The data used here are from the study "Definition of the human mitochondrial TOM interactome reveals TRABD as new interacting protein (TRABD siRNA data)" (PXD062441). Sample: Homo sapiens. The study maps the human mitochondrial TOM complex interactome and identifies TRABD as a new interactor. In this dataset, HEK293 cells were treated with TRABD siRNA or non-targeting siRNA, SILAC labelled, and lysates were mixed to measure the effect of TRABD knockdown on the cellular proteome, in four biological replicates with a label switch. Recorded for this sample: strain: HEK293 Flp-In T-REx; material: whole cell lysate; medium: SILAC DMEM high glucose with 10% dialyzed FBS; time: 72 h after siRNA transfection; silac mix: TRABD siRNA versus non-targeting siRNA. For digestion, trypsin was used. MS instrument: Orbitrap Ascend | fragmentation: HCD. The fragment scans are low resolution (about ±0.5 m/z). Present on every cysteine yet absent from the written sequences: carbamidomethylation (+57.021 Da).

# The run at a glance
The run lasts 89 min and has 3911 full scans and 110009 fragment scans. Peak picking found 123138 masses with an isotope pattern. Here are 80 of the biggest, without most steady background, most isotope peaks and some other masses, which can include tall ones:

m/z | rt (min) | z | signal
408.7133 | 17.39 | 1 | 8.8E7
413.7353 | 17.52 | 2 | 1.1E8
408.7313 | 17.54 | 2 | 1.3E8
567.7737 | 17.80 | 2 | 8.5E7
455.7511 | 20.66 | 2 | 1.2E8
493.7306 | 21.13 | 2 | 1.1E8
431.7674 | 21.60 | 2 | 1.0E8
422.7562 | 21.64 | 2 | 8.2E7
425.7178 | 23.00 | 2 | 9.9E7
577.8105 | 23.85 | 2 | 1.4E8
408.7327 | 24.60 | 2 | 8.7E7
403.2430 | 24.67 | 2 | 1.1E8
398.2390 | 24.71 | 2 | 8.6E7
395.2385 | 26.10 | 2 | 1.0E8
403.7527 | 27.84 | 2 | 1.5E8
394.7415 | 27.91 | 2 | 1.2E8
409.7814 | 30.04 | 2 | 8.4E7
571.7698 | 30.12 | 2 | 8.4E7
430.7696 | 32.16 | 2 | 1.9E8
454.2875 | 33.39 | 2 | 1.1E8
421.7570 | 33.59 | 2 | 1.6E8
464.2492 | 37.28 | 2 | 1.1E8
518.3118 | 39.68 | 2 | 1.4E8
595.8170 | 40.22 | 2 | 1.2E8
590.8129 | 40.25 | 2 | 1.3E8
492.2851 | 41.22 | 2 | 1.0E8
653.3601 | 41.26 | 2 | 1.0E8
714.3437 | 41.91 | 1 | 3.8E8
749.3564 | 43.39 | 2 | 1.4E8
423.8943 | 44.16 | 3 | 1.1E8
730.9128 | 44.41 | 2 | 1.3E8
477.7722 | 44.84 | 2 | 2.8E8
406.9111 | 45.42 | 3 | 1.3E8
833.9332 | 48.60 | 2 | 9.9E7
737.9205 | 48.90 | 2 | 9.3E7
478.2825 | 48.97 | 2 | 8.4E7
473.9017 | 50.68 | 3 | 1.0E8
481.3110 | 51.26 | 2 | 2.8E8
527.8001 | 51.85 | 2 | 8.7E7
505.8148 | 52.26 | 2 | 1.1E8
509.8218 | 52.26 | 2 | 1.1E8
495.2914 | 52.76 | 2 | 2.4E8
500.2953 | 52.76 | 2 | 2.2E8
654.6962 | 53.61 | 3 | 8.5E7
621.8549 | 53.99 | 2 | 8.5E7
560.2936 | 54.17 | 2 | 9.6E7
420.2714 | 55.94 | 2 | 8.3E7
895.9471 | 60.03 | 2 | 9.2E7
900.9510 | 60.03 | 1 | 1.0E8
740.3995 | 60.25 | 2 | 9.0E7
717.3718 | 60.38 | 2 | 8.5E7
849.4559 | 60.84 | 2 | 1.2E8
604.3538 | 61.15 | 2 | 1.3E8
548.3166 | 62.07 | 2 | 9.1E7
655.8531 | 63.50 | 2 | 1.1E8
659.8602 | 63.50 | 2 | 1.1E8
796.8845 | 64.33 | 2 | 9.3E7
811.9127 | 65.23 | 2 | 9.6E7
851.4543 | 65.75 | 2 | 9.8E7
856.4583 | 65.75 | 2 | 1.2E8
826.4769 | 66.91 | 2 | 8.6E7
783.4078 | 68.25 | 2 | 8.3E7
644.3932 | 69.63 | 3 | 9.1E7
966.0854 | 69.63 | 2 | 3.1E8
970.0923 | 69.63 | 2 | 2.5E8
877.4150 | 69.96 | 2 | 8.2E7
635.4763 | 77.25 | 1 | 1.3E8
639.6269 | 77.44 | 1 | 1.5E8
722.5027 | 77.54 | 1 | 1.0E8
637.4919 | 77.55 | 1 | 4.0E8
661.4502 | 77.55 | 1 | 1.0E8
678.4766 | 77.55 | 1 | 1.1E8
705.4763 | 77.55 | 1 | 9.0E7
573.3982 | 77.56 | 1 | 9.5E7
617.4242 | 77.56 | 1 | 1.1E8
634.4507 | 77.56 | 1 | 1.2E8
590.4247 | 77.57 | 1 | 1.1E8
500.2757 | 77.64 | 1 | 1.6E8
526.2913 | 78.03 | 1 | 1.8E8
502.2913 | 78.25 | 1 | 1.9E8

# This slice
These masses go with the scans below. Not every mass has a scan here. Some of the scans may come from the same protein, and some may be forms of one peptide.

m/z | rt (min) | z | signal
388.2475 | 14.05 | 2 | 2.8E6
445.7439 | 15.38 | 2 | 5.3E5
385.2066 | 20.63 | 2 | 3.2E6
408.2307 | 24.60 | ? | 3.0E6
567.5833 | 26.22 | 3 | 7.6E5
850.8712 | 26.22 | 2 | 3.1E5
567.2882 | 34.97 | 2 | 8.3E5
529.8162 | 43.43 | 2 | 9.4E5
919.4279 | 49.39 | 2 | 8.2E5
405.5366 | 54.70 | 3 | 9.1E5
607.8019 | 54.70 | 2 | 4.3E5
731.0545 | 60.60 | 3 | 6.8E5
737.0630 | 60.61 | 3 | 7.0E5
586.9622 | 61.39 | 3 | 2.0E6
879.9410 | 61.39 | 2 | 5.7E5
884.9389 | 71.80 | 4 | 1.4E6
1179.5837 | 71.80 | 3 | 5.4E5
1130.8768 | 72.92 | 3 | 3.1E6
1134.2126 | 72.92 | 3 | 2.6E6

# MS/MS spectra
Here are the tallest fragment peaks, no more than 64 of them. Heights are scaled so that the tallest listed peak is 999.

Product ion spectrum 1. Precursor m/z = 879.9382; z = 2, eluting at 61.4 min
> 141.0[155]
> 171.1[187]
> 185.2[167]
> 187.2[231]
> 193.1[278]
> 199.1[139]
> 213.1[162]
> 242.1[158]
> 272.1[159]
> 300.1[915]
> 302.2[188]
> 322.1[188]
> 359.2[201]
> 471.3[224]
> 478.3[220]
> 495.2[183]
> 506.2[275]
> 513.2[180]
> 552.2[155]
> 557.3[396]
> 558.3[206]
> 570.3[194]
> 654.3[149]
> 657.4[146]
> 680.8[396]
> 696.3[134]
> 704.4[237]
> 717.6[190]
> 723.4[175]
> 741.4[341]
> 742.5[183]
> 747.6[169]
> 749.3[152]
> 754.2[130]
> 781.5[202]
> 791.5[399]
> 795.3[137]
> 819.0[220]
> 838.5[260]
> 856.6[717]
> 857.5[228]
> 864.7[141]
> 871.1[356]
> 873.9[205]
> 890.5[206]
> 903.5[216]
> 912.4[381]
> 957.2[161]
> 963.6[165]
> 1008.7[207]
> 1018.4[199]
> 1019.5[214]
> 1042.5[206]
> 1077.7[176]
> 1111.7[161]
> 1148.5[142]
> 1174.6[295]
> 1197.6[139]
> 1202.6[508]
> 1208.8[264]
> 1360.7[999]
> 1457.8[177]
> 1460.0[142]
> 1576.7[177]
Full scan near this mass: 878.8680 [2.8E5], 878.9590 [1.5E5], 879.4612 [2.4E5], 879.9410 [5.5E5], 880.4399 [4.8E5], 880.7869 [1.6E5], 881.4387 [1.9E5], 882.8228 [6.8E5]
Peptide call: R[+10.0083]SIQFVDWCPTGFK[+8.0142] (almost certain)
Source protein: Tubulin alpha-1B chain (TUBA1B, P68363) (or a close relative)
Assignments:
302.2,y(2)
359.2,y(3)
478.3,b(4)-NH3
495.2,b(4)
557.3,y(5)
723.4,b(6)-H2O
741.4,b(6)
742.5,b(6) M+1
838.5,b(7)-H2O
856.6,b(7)
857.5,b(7) M+1
871.1,prec-H2O²⁺
903.5,y(7)
1018.4,y(8)
1042.5,b(8)
1174.6,a(9)
1202.6,b(9)
1457.8,b(12)

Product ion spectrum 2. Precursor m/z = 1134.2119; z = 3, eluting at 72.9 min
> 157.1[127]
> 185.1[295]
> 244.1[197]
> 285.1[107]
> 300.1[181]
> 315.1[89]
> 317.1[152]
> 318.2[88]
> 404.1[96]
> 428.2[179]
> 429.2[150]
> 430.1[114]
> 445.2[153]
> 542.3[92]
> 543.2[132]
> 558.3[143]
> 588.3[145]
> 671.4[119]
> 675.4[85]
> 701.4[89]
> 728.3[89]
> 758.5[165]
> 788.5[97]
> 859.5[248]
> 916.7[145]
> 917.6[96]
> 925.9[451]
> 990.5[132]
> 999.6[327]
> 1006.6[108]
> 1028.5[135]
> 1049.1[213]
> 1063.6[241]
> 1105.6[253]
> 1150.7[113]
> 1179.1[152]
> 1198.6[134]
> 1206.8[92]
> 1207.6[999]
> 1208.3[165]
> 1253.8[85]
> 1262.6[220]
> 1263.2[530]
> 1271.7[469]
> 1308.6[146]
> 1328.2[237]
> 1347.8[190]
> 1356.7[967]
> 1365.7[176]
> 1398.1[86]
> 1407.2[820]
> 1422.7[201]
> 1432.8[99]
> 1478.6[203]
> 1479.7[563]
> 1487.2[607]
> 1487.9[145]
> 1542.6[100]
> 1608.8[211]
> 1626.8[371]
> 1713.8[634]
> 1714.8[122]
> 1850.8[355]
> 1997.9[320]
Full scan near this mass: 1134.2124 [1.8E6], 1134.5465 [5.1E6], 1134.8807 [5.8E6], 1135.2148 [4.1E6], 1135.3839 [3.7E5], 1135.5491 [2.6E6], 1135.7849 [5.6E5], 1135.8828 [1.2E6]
Peptide call: LADQCTGLQGFLVFHSFGGGTGSGFTSLLMER[+10.0083] (almost certain)
Source protein: Tubulin alpha-1B chain (TUBA1B, P68363) (or a close relative)
Assignments:
157.1,a(2)
185.1,y(1) or b(2)
300.1,b(3)
428.2,b(4)
445.2,y(3)
558.3,y(4)
588.3,b(5)
671.4,y(5)
728.3,b(7)-H2O
758.5,y(6)
859.5,y(7)
925.9,y(18)²⁺
999.6,y(19)²⁺
1006.6,y(8)
1049.1,y(20)²⁺
1063.6,y(9)
1105.6,y(21)²⁺
1150.7,y(10)
1179.1,y(22)²⁺
1207.6,y(11)
1262.6,b(25)-H2O²⁺ or y(24)-H2O²⁺
1271.7,y(24)²⁺ or b(25)²⁺
1308.6,y(12)
1328.2,y(25)²⁺
1347.8,y(26)-H2O²⁺ or y(13)-H2O
1356.7,y(26)²⁺
1365.7,y(13)
1407.2,y(27)²⁺
1422.7,y(14)
1479.7,y(15)
1487.2,y(28)²⁺
1608.8,y(30)²⁺ or b(31)²⁺
1626.8,y(16)
1713.8,y(17)
1714.8,y(17) M+1
1850.8,y(18)
1997.9,y(19)

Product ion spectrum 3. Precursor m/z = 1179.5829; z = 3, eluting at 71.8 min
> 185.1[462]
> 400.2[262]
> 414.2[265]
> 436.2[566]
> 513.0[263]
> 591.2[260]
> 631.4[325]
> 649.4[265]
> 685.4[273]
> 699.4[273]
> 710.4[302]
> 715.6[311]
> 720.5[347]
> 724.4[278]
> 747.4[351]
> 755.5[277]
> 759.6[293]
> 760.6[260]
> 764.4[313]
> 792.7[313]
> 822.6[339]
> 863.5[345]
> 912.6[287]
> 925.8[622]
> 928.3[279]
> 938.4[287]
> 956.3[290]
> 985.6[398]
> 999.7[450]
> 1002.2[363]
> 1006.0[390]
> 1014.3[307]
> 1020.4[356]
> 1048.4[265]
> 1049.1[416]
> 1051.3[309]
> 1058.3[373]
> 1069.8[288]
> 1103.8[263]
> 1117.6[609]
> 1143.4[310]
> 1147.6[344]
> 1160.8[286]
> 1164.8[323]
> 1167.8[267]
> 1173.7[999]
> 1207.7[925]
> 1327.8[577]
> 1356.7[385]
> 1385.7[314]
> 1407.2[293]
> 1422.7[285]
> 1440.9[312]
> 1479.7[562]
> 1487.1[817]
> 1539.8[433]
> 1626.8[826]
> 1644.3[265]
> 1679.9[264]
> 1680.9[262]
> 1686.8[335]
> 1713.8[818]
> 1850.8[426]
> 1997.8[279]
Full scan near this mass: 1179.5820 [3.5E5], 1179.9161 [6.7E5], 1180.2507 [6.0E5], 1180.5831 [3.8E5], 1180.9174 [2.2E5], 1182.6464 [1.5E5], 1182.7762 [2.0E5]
Relative to scan 2, the neutral mass is about 136.11 Da heavier. Shared peaks include scan 2's y(17), y(18), y(18)²⁺, y(19)²⁺, y(20)²⁺, y(26)²⁺, y(27)²⁺ and y(28)²⁺. Moved by the same mass: scan 2's b(3) to 436.2 (b(4) here), b(5) to 724.4 (b(6) here).
Peptide call: K[+8.0142]LADQCTGLQGFLVFHSFGGGTGSGFTSLLMER[+10.0083] (almost certain)
Source protein: Tubulin alpha-1B chain (TUBA1B, P68363) (or a close relative)
Assignments:
185.1,y(1)
436.2,b(4)
591.2,b(11)²⁺
724.4,b(6)
912.6,b(16)²⁺
925.8,y(18)²⁺
956.3,b(28)³⁺ or b(17)²⁺
999.7,y(19)²⁺
1049.1,y(20)²⁺
1058.3,b(19)²⁺
1173.7,prec-H2O³⁺
1207.7,y(11) or y(23)²⁺
1356.7,y(26)²⁺
1407.2,y(27)²⁺
1422.7,y(14)
1440.9,b(13)
1479.7,y(15)
1487.1,y(28)²⁺
1539.8,b(14)
1626.8,y(16)
1644.3,y(31)²⁺
1686.8,b(15)
1713.8,y(17)
1850.8,y(18)

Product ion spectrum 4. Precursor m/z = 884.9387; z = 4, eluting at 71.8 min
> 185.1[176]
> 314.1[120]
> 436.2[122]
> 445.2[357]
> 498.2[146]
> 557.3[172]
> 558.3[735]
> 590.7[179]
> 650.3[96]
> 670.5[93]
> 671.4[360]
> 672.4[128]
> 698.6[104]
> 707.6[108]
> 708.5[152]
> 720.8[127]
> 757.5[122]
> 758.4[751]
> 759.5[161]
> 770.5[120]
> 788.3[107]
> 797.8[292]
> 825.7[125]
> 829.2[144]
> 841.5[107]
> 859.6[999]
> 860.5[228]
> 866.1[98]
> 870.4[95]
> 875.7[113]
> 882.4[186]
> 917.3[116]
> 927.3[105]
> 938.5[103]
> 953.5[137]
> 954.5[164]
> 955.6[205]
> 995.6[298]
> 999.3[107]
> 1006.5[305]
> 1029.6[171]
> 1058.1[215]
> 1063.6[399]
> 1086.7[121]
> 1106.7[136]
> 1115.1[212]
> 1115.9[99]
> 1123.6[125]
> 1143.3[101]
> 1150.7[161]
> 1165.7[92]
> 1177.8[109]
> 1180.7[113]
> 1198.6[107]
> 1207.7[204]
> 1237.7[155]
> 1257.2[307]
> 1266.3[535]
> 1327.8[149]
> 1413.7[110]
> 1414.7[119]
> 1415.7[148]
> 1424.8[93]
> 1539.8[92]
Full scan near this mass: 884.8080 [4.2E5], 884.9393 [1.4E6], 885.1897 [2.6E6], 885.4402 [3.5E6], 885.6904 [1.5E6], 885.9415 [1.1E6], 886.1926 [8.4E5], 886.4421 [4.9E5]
Same neutral mass as scan 3, at another charge and at about the same time. Shared peaks include that scan's b(4), b(14), b(19)²⁺ and y(1).
Peptide call: K[+8.0142]LADQCTGLQGFLVFHSFGGGTGSGFTSLLMER[+10.0083] (almost certain)
Source protein: Tubulin alpha-1B chain (TUBA1B, P68363) (or a close relative)
Assignments:
185.1,y(1)
314.1,y(2)
436.2,b(4)
445.2,y(3)
498.2,b(9)²⁺
558.3,y(4)
671.4,y(5)
672.4,y(5) M+1
720.8,b(13)²⁺
758.4,y(6)
759.5,y(6) M+1
770.5,b(14)²⁺
859.6,y(7)
860.5,y(7) M+1
882.4,b(8)
927.3,b(27)³⁺
938.5,y(27)³⁺
995.6,b(9)
1006.5,y(8)
1029.6,b(18)²⁺
1058.1,b(19)²⁺
1063.6,y(9)
1086.7,b(20)²⁺
1115.1,b(21)²⁺
1123.6,b(10)
1150.7,y(10)
1165.7,b(22)²⁺
1180.7,b(11)
1198.6,y(23)-H2O²⁺
1207.7,y(11) or y(23)²⁺
1237.7,b(24)²⁺
1257.2,b(25)-H2O²⁺
1266.3,b(25)²⁺
1327.8,b(12)
1424.8,b(28)-H2O²⁺
1539.8,b(14)

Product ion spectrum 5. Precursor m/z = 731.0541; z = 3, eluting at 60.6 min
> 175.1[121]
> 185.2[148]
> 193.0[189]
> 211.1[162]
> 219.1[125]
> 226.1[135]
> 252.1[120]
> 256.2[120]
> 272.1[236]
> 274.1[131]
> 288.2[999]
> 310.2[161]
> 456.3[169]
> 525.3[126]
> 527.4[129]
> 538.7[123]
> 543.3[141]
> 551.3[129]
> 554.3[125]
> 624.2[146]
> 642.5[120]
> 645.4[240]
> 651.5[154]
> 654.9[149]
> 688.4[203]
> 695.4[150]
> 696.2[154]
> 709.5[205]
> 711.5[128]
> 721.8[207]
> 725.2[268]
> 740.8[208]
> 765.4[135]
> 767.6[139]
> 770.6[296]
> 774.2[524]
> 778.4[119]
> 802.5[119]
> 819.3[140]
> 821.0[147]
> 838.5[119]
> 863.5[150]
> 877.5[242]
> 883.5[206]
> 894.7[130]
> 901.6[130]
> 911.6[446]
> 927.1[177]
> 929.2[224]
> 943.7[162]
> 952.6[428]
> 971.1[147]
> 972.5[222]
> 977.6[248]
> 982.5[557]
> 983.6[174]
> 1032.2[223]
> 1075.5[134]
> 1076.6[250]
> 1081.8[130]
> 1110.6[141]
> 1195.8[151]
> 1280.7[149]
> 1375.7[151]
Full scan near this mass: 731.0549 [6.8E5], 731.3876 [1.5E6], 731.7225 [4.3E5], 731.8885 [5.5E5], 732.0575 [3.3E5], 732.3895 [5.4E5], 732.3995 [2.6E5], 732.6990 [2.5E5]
Peptide call: KPLVLCGDLNVAHEEIDLR (almost certain)
Source protein: DNA repair nuclease/redox regulator APEX1 (APEX1, P27695)
Assignments:
175.1,y(1)
226.1,b(2)
288.2,y(2)
456.3,y(7)²⁺
551.3,b(5)
645.4,y(5)
654.9,y(11)²⁺
709.5,b(13)²⁺
711.5,b(6)
725.2,prec-H2O³⁺
740.8,y(13)²⁺
774.2,b(14)²⁺
821.0,y(14)²⁺
838.5,b(15)²⁺
877.5,y(15)²⁺
883.5,b(8)
911.6,y(7)
927.1,y(16)²⁺
943.7,b(17)-H2O²⁺
952.6,b(17)²⁺
982.5,y(8)
1032.2,y(18)²⁺
1110.6,b(10)
1195.8,y(10)
1280.7,b(12)

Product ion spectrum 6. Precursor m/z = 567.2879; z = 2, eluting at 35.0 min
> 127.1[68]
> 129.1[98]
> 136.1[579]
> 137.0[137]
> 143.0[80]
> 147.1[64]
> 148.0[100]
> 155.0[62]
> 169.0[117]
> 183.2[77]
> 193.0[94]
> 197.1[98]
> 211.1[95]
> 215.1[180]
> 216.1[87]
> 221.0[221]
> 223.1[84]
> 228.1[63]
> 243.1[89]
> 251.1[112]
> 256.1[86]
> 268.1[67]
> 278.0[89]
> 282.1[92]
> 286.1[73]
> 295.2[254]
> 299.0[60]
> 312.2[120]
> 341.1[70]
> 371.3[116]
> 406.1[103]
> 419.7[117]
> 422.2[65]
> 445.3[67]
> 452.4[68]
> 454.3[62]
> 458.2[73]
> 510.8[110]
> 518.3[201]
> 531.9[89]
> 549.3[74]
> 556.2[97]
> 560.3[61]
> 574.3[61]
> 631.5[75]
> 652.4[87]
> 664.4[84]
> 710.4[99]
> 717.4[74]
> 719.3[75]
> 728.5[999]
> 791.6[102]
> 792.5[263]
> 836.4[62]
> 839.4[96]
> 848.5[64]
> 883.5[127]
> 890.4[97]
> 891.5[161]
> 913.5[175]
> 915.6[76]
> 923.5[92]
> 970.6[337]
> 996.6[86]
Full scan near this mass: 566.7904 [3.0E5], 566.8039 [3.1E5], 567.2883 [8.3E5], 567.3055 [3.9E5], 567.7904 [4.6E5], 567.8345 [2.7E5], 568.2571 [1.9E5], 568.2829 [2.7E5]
Peptide call: YGGQPLFSEK[+8.0142] (almost certain)
Source protein: Heterogeneous nuclear ribonucleoprotein U-like protein 2 (HNRNPUL2, Q1KMD3)
Assignments:
221.0,b(2)
278.0,b(3)
371.3,y(3)
406.1,b(4)
518.3,y(4)
631.5,y(5)
710.4,y(6)-H2O
728.5,y(6)
913.5,y(8)
970.6,y(9)

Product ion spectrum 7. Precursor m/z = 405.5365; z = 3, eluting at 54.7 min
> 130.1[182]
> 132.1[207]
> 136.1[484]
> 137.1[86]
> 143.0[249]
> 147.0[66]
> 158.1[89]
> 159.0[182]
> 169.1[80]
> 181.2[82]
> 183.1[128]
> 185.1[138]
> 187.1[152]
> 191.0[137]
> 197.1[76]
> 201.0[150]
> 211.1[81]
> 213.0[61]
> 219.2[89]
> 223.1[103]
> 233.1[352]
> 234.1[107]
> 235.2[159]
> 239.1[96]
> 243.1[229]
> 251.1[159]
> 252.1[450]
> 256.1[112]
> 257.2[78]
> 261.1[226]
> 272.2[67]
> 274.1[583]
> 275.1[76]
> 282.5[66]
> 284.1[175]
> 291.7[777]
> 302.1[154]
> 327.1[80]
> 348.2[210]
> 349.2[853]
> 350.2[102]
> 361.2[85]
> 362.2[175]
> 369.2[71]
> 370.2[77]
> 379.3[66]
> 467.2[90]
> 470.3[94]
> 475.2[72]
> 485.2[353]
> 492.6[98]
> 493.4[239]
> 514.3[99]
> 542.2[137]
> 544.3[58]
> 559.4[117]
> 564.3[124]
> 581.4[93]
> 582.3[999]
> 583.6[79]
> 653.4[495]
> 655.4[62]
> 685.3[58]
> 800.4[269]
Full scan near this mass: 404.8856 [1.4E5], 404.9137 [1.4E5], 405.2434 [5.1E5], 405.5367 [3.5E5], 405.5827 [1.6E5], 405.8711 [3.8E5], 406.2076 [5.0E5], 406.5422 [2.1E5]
Peptide call: DWLFAPHYR[+10.0083] (almost certain)
Source protein: 26S proteasome non-ATPase regulatory subunit 6 (PSMD6, Q15008)
Assignments:
136.1,immonium Y
159.0,immonium W
185.1,y(1)
243.1,y(3)²⁺
274.1,a(2)
284.1,b(2)-H2O
291.7,y(4)²⁺
302.1,b(2)
327.1,y(5)²⁺
348.2,y(2)
467.2,y(3)-H2O
485.2,y(3)
544.3,b(4)-H2O
582.3,y(4)
653.4,y(5)
800.4,y(6)

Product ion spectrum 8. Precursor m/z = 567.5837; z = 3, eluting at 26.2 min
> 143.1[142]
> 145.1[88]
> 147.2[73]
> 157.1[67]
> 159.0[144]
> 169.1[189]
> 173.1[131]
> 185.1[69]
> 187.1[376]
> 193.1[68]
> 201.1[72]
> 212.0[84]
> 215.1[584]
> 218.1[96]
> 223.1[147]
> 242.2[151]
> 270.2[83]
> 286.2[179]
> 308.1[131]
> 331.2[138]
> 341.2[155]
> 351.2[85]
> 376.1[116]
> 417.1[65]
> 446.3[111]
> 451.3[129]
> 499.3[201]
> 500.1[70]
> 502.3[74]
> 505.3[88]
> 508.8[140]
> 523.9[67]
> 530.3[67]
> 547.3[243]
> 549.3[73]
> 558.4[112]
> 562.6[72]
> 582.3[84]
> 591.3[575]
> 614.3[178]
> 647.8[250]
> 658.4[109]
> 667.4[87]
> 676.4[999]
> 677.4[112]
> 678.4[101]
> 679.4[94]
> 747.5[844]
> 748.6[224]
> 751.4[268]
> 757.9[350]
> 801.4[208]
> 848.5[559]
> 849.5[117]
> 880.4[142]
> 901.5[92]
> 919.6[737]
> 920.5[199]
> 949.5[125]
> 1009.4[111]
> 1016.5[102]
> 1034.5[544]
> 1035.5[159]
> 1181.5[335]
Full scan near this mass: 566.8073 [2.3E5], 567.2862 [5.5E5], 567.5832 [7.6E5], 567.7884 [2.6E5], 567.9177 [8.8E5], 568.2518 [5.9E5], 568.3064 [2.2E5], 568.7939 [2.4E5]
Peptide call: VSYGIGDEEHDQEGR[+10.0083] (almost certain)
Source protein: DNA repair nuclease/redox regulator APEX1 (APEX1, P27695)
Assignments:
169.1,b(2)-H2O
185.1,y(1)
187.1,b(2)
242.2,y(2)
451.3,y(12)³⁺
499.3,y(4)
502.3,b(5)-H2O
505.3,y(8)²⁺
549.3,a(6)
562.6,y(9)²⁺
582.3,y(10)-H2O²⁺
591.3,y(10)²⁺
614.3,y(5)
647.8,y(11)²⁺
667.4,y(12)-H2O²⁺
676.4,y(12)²⁺
751.4,y(6)
757.9,y(13)²⁺
801.4,y(14)²⁺
880.4,y(7)
1009.4,y(8)
1181.5,y(10)

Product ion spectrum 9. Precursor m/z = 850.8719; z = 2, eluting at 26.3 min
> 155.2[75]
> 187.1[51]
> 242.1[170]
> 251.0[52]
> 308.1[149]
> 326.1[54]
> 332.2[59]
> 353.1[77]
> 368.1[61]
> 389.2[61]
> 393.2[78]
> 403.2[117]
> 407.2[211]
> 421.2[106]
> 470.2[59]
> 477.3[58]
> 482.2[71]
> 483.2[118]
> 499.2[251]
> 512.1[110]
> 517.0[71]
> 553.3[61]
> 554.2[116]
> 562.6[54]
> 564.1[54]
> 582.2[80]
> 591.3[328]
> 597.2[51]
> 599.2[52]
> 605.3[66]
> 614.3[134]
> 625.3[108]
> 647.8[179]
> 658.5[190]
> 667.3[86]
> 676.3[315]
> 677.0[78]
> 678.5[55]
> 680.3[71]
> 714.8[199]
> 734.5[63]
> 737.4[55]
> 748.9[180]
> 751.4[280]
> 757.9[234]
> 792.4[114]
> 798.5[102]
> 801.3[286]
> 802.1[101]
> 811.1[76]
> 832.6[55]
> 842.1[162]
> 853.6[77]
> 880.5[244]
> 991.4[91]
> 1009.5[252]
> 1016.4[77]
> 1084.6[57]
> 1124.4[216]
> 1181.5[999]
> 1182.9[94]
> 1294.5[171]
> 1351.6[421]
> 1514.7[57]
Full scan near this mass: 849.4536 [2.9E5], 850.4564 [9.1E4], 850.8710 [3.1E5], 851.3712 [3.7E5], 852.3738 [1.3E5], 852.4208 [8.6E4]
The same neutral mass as scan 8, at another charge and at about the same time. Recurring here: that scan's y(7), y(8), y(10), y(10)²⁺, y(11)²⁺, y(12)²⁺, y(13)²⁺ and y(14)²⁺.
Peptide call: VSYGIGDEEHDQEGR[+10.0083] (almost certain)
Source protein: DNA repair nuclease/redox regulator APEX1 (APEX1, P27695)
Assignments:
187.1,b(2)
242.1,y(2)
332.2,b(3)-H2O
353.1,y(3)-H2O
389.2,b(4)-H2O
407.2,b(4)
482.2,y(4)-NH3
499.2,y(4)
591.3,y(10)²⁺
597.2,y(5)-NH3
614.3,y(5)
647.8,y(11)²⁺
676.3,y(12)²⁺
748.9,y(13)-H2O²⁺
751.4,y(6)
757.9,y(13)²⁺
792.4,y(14)-H2O²⁺
801.3,y(14)²⁺
842.1,prec-H2O²⁺
880.5,y(7)
991.4,y(8)-H2O
1009.5,y(8)
1124.4,y(9)
1181.5,y(10)
1294.5,y(11)
1351.6,y(12)
1514.7,y(13)

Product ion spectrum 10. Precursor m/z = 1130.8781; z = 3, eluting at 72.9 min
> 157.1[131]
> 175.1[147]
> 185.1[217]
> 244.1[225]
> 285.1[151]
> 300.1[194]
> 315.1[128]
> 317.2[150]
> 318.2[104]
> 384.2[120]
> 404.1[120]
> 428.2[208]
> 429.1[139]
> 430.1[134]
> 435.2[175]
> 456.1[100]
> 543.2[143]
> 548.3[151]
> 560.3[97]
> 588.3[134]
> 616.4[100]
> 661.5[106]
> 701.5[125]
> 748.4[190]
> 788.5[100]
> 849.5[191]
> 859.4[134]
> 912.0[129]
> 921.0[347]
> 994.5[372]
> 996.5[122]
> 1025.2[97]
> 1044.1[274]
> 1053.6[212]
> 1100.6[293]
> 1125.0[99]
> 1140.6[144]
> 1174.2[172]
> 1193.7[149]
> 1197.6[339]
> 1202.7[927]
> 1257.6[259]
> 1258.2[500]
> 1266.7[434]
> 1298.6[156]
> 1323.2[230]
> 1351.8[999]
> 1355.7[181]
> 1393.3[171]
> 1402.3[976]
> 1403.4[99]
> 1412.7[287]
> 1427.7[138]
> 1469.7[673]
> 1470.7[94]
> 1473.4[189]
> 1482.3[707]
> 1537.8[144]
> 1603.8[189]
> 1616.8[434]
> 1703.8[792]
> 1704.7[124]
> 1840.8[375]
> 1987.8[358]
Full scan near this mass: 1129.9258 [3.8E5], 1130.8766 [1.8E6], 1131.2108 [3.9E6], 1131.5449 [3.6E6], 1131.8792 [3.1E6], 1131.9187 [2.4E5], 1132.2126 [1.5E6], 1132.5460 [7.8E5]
Against scan 2, the neutral mass is about 10.00 Da lighter. Shared peaks include that scan's b(3), b(4) and b(5). Shifted by that mass: that scan's y(3) to 435.2, y(4) to 548.3, y(5) to 661.5, y(6) to 748.4, y(7) to 849.5.
Peptide call: LADQCTGLQGFLVFHSFGGGTGSGFTSLLMER (almost certain)
Source protein: Tubulin alpha-1B chain (TUBA1B, P68363) (or a close relative)
Assignments:
157.1,a(2) or y(1)-H2O
175.1,y(1)
185.1,b(2)
300.1,b(3)
428.2,b(4)
435.2,y(3)
548.3,y(4)
560.3,a(5)
588.3,b(5)
661.5,y(5)
748.4,y(6)
849.5,y(7)
859.4,b(8)
912.0,y(18)-H2O²⁺
921.0,y(18)²⁺
994.5,y(19)²⁺
996.5,y(8)
1044.1,y(20)²⁺
1053.6,y(9)
1100.6,y(21)²⁺
1125.0,prec-H2O³⁺
1140.6,y(10)
1174.2,y(22)²⁺
1193.7,y(23)-H2O²⁺
1197.6,y(11)
1202.7,y(23)²⁺
1257.6,y(24)-H2O²⁺
1266.7,y(24)²⁺
1298.6,y(12)
1323.2,y(25)²⁺
1351.8,y(26)²⁺
1355.7,y(13)
1393.3,y(27)-H2O²⁺
1402.3,y(27)²⁺
1412.7,y(14)
1469.7,y(15)
1470.7,y(15) M+1
1473.4,y(28)-H2O²⁺
1482.3,y(28)²⁺
1603.8,y(30)²⁺
1616.8,y(16)
1703.8,y(17)
1704.7,y(17) M+1
1840.8,y(18)
1987.8,y(19)

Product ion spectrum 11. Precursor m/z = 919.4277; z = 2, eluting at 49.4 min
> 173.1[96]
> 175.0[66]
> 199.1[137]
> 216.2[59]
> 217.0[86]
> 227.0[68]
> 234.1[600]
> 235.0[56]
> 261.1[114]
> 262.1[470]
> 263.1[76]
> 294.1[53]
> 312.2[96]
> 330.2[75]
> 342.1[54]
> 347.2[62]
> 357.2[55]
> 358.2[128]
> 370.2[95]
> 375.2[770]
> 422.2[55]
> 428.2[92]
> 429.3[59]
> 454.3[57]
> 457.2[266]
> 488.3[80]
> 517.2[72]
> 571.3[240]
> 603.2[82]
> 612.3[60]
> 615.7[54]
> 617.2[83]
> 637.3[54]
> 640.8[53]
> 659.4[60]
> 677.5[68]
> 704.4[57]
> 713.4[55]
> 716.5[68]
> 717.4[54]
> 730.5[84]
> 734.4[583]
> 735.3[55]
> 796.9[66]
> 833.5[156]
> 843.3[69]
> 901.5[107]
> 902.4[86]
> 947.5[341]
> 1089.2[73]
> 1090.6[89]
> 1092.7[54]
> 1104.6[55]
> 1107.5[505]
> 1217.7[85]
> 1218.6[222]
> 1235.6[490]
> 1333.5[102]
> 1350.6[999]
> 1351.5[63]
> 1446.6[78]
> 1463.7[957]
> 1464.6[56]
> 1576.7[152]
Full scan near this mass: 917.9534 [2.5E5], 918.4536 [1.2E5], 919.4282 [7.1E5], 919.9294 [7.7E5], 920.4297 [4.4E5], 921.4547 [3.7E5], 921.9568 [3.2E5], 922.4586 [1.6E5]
Peptide call: NFILDQCNVYNSGQR[+10.0083] (almost certain)
Source protein: Heterogeneous nuclear ribonucleoprotein U-like protein 2 (HNRNPUL2, Q1KMD3)
Assignments:
234.1,a(2)
262.1,b(2)
347.2,a(3)
357.2,b(3)-H2O
358.2,b(3)-NH3
370.2,y(3)
375.2,b(3)
457.2,y(4)
488.3,b(4)
571.3,y(5)
603.2,b(5)
713.4,b(6)-H2O
716.5,y(6)-H2O
734.4,y(6)
735.3,y(6) M+1
833.5,y(7)
947.5,y(8)
1104.6,b(9)
1107.5,y(9)
1218.6,y(10)-NH3
1235.6,y(10)
1333.5,y(11)-NH3
1350.6,y(11)
1351.5,y(11) M+1
1446.6,y(12)-NH3
1463.7,y(12)
1464.6,y(12) M+1
1576.7,y(13)

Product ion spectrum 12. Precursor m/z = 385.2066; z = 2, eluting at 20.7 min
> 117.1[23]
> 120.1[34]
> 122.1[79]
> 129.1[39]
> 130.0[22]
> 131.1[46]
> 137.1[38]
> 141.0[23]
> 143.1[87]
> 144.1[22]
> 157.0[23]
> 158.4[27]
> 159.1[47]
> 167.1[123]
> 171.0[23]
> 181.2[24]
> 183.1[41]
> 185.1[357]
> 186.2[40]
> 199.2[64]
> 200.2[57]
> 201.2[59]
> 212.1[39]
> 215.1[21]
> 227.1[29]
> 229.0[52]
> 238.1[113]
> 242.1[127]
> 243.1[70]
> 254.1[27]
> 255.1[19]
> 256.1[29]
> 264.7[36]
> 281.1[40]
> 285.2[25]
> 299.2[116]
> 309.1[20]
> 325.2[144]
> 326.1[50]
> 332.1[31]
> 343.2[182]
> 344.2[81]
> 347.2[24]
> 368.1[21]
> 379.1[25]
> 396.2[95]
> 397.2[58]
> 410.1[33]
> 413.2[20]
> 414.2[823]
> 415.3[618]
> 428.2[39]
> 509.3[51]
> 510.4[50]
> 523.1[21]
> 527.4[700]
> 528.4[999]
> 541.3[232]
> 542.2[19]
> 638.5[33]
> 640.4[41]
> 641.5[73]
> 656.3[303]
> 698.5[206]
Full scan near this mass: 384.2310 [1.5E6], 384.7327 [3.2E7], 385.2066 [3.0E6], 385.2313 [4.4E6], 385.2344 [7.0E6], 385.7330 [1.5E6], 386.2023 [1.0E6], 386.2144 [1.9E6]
Peptide call: LELDGGR[+10.0083] (almost certain)
Source protein: Neurexin-3 (NRXN3, Q9Y4C0)
Assignments:
167.1,y(1)-H2O
185.1,y(1)
215.1,a(2)
242.1,y(2)
299.2,y(3)
396.2,y(4)-H2O
414.2,y(4)
509.3,y(5)-H2O
527.4,y(5)
528.4,b(5)
656.3,y(6)

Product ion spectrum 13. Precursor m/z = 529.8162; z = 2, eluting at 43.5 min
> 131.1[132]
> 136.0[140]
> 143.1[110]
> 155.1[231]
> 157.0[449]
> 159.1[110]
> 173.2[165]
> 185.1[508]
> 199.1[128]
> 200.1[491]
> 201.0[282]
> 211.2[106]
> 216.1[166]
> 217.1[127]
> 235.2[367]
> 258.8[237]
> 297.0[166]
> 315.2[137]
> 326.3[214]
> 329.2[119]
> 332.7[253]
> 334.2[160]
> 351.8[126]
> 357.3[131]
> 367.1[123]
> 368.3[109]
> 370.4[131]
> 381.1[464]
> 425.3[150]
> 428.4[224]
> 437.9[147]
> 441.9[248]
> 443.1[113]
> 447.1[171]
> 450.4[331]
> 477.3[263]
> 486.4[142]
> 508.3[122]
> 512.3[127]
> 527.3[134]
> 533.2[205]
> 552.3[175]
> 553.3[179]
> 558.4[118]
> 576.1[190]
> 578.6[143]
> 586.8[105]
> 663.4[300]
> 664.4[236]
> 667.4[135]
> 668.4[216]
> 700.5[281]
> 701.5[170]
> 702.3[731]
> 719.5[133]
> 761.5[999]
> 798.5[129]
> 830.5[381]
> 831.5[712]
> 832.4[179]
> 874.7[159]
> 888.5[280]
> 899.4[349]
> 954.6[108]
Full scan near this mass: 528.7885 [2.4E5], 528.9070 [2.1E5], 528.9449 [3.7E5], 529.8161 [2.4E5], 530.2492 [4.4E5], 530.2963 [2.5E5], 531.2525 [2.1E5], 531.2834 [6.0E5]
Peptide call: ALLPHVLCK[+8.0142] (almost certain)
Source protein: Heterogeneous nuclear ribonucleoprotein U-like protein 2 (HNRNPUL2, Q1KMD3)
Assignments:
155.1,y(1)
157.0,a(2)
185.1,b(2)
315.2,y(2)
332.7,y(5)²⁺
381.1,y(6)²⁺
428.4,y(3)
437.9,y(7)²⁺
527.3,y(4)
761.5,y(6)
874.7,y(7)

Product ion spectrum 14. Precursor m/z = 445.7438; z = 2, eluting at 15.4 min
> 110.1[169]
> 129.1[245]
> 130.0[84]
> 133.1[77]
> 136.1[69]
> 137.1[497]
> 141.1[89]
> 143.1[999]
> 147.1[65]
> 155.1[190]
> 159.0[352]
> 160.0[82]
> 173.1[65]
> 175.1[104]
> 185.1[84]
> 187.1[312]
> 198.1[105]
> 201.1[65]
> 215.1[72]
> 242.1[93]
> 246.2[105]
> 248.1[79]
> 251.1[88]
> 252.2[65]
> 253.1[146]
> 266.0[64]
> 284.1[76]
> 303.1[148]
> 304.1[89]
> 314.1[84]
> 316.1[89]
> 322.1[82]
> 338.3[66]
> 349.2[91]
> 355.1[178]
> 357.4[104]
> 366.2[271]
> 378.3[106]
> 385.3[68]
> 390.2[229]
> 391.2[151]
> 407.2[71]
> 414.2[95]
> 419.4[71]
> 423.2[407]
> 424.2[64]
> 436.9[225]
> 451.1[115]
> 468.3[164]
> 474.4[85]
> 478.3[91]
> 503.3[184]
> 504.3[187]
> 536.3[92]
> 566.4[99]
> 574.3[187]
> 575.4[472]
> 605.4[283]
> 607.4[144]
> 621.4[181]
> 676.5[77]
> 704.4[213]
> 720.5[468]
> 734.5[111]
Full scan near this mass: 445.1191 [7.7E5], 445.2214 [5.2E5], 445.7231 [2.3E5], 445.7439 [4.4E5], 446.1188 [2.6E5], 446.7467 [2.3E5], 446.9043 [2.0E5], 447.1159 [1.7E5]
Peptide call: LGDHLAEK[+8.0142] (almost certain)
Source protein: Protein virilizer homolog (VIRMA, Q69YN4)
Assignments:
110.1,immonium H
137.1,y(1)-H2O
143.1,a(2)
155.1,y(1)
284.1,y(2)
338.3,y(3)-NH3
355.1,y(3)
423.2,b(4)
424.2,b(4) M+1
436.9,prec-H2O²⁺
468.3,y(4)
536.3,b(5)
605.4,y(5)
607.4,b(6)
720.5,y(6)

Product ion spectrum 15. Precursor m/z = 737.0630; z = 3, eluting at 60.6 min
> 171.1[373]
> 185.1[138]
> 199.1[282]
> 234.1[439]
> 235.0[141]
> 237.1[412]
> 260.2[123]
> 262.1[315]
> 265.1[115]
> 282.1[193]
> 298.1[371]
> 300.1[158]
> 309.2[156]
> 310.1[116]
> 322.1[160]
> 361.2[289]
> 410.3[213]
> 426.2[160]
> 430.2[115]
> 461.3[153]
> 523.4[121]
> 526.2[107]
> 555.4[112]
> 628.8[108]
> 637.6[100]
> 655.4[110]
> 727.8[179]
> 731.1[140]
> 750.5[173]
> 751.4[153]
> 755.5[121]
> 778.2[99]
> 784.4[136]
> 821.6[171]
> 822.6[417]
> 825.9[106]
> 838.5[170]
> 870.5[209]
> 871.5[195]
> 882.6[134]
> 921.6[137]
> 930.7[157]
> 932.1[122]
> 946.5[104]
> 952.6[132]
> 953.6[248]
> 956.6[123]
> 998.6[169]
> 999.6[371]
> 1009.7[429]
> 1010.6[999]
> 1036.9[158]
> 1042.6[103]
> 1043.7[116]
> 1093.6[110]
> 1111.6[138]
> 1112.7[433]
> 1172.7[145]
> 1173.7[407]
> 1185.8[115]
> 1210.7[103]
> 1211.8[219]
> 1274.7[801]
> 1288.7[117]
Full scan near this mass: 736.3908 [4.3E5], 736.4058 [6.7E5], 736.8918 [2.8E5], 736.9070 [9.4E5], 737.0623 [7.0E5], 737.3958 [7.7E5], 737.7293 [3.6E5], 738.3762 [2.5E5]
Peptide call: K[+8.0142]PLVLCGDLNVAHEEIDLR[+10.0083] (almost certain)
Source protein: DNA repair nuclease/redox regulator APEX1 (APEX1, P27695)
Assignments:
185.1,y(1)
234.1,b(2)
298.1,y(2)
461.3,y(7)²⁺
526.2,y(4)
655.4,y(5)
731.1,prec-H2O³⁺
778.2,b(14)²⁺
784.4,y(6)
825.9,y(14)²⁺
882.6,y(15)²⁺
921.6,y(7)
932.1,y(16)²⁺
956.6,b(17)²⁺
1036.9,y(18)²⁺
1288.7,b(12)

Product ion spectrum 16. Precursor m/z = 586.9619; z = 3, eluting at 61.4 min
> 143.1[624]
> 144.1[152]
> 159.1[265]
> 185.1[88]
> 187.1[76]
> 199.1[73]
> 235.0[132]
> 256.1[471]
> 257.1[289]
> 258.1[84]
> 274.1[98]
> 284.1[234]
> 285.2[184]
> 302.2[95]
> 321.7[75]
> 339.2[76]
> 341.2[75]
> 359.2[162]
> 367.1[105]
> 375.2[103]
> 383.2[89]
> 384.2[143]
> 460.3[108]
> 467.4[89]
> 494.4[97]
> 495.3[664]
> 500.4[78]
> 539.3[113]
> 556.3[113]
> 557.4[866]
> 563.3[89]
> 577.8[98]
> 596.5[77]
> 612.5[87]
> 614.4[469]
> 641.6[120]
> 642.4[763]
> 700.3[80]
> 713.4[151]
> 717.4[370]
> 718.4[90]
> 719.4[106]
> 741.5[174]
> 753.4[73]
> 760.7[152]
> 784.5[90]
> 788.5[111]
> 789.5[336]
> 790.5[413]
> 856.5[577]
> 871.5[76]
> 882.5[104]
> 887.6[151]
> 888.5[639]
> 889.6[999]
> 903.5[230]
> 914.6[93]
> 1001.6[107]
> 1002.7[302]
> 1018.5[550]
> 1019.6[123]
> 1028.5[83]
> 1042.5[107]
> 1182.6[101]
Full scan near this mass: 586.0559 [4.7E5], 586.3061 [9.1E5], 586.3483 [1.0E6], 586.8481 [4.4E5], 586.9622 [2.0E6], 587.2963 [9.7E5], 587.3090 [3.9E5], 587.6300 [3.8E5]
The same neutral mass as scan 1, at another charge and at about the same time. Recurring here: scan 1's b(4), b(6), b(7), b(8), y(2), y(5), y(7) and y(8).
Peptide call: R[+10.0083]SIQFVDWCPTGFK[+8.0142] (almost certain)
Source protein: Tubulin alpha-1B chain (TUBA1B, P68363) (or a close relative)
Assignments:
159.1,immonium W
284.1,y(2)-H2O
302.2,y(2)
321.7,b(5)²⁺
339.2,a(3)
341.2,y(3)-H2O
359.2,y(3) or y(6)²⁺
367.1,b(3)
460.3,y(4)
467.4,a(4)
495.3,b(4)
539.3,y(5)-H2O
557.4,y(5)
614.4,a(5)
641.6,b(10)-H2O²⁺
642.4,b(5)
700.3,y(6)-NH3
713.4,a(6)
717.4,y(6)
718.4,y(6) M+1
741.5,b(6)
753.4,y(12)²⁺
856.5,b(7)
903.5,y(7)
1018.5,y(8)
1019.6,y(8) M+1
1042.5,b(8)

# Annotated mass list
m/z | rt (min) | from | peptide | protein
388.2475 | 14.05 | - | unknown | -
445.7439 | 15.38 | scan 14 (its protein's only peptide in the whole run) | LGDHLAEK[+8.0142] | VIRMA (rests on one peptide)
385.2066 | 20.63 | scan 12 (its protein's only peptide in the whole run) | LELDGGR[+10.0083] | NRXN3 (rests on one peptide)
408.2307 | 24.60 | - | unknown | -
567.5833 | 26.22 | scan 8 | VSYGIGDEEHDQEGR[+10.0083] | APEX1
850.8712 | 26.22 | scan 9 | VSYGIGDEEHDQEGR[+10.0083] | APEX1
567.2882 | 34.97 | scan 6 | YGGQPLFSEK[+8.0142] | HNRNPUL2
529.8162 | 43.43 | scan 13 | ALLPHVLCK[+8.0142] | HNRNPUL2
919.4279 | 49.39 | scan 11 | NFILDQCNVYNSGQR[+10.0083] | HNRNPUL2
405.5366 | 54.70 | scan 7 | DWLFAPHYR[+10.0083] | PSMD6
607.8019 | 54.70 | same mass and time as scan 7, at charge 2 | DWLFAPHYR[+10.0083] | PSMD6
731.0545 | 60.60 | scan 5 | KPLVLCGDLNVAHEEIDLR | APEX1
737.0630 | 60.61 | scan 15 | K[+8.0142]PLVLCGDLNVAHEEIDLR[+10.0083] | APEX1
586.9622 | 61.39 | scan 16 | R[+10.0083]SIQFVDWCPTGFK[+8.0142] | TUBA1B (or a close relative)
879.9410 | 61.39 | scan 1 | R[+10.0083]SIQFVDWCPTGFK[+8.0142] | TUBA1B (or a close relative)
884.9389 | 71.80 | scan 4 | K[+8.0142]LADQCTGLQGFLVFHSFGGGTGSGFTSLLMER[+10.0083] | TUBA1B (or a close relative)
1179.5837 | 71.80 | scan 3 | K[+8.0142]LADQCTGLQGFLVFHSFGGGTGSGFTSLLMER[+10.0083] | TUBA1B (or a close relative)
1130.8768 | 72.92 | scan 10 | LADQCTGLQGFLVFHSFGGGTGSGFTSLLMER | TUBA1B (or a close relative)
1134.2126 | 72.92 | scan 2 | LADQCTGLQGFLVFHSFGGGTGSGFTSLLMER[+10.0083] | TUBA1B (or a close relative)

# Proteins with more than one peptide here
- Scans 1, 2, 3, 4, 10 and 16: 3 peptides of Tubulin alpha-1B chain (TUBA1B, P68363). These scans cover residues 124-156 and 339-352 of its 451 residues. Each could also come from a close relative.
- Scans 5, 8, 9 and 15: 2 peptides of DNA repair nuclease/redox regulator APEX1 (APEX1, P27695). These scans cover residues 142-156 and 203-221 of its 318 residues.
- Scans 6, 11 and 13: 3 peptides of Heterogeneous nuclear ribonucleoprotein U-like protein 2 (HNRNPUL2, Q1KMD3). These scans cover residues 264-273, 398-406 and 532-546 of its 747 residues.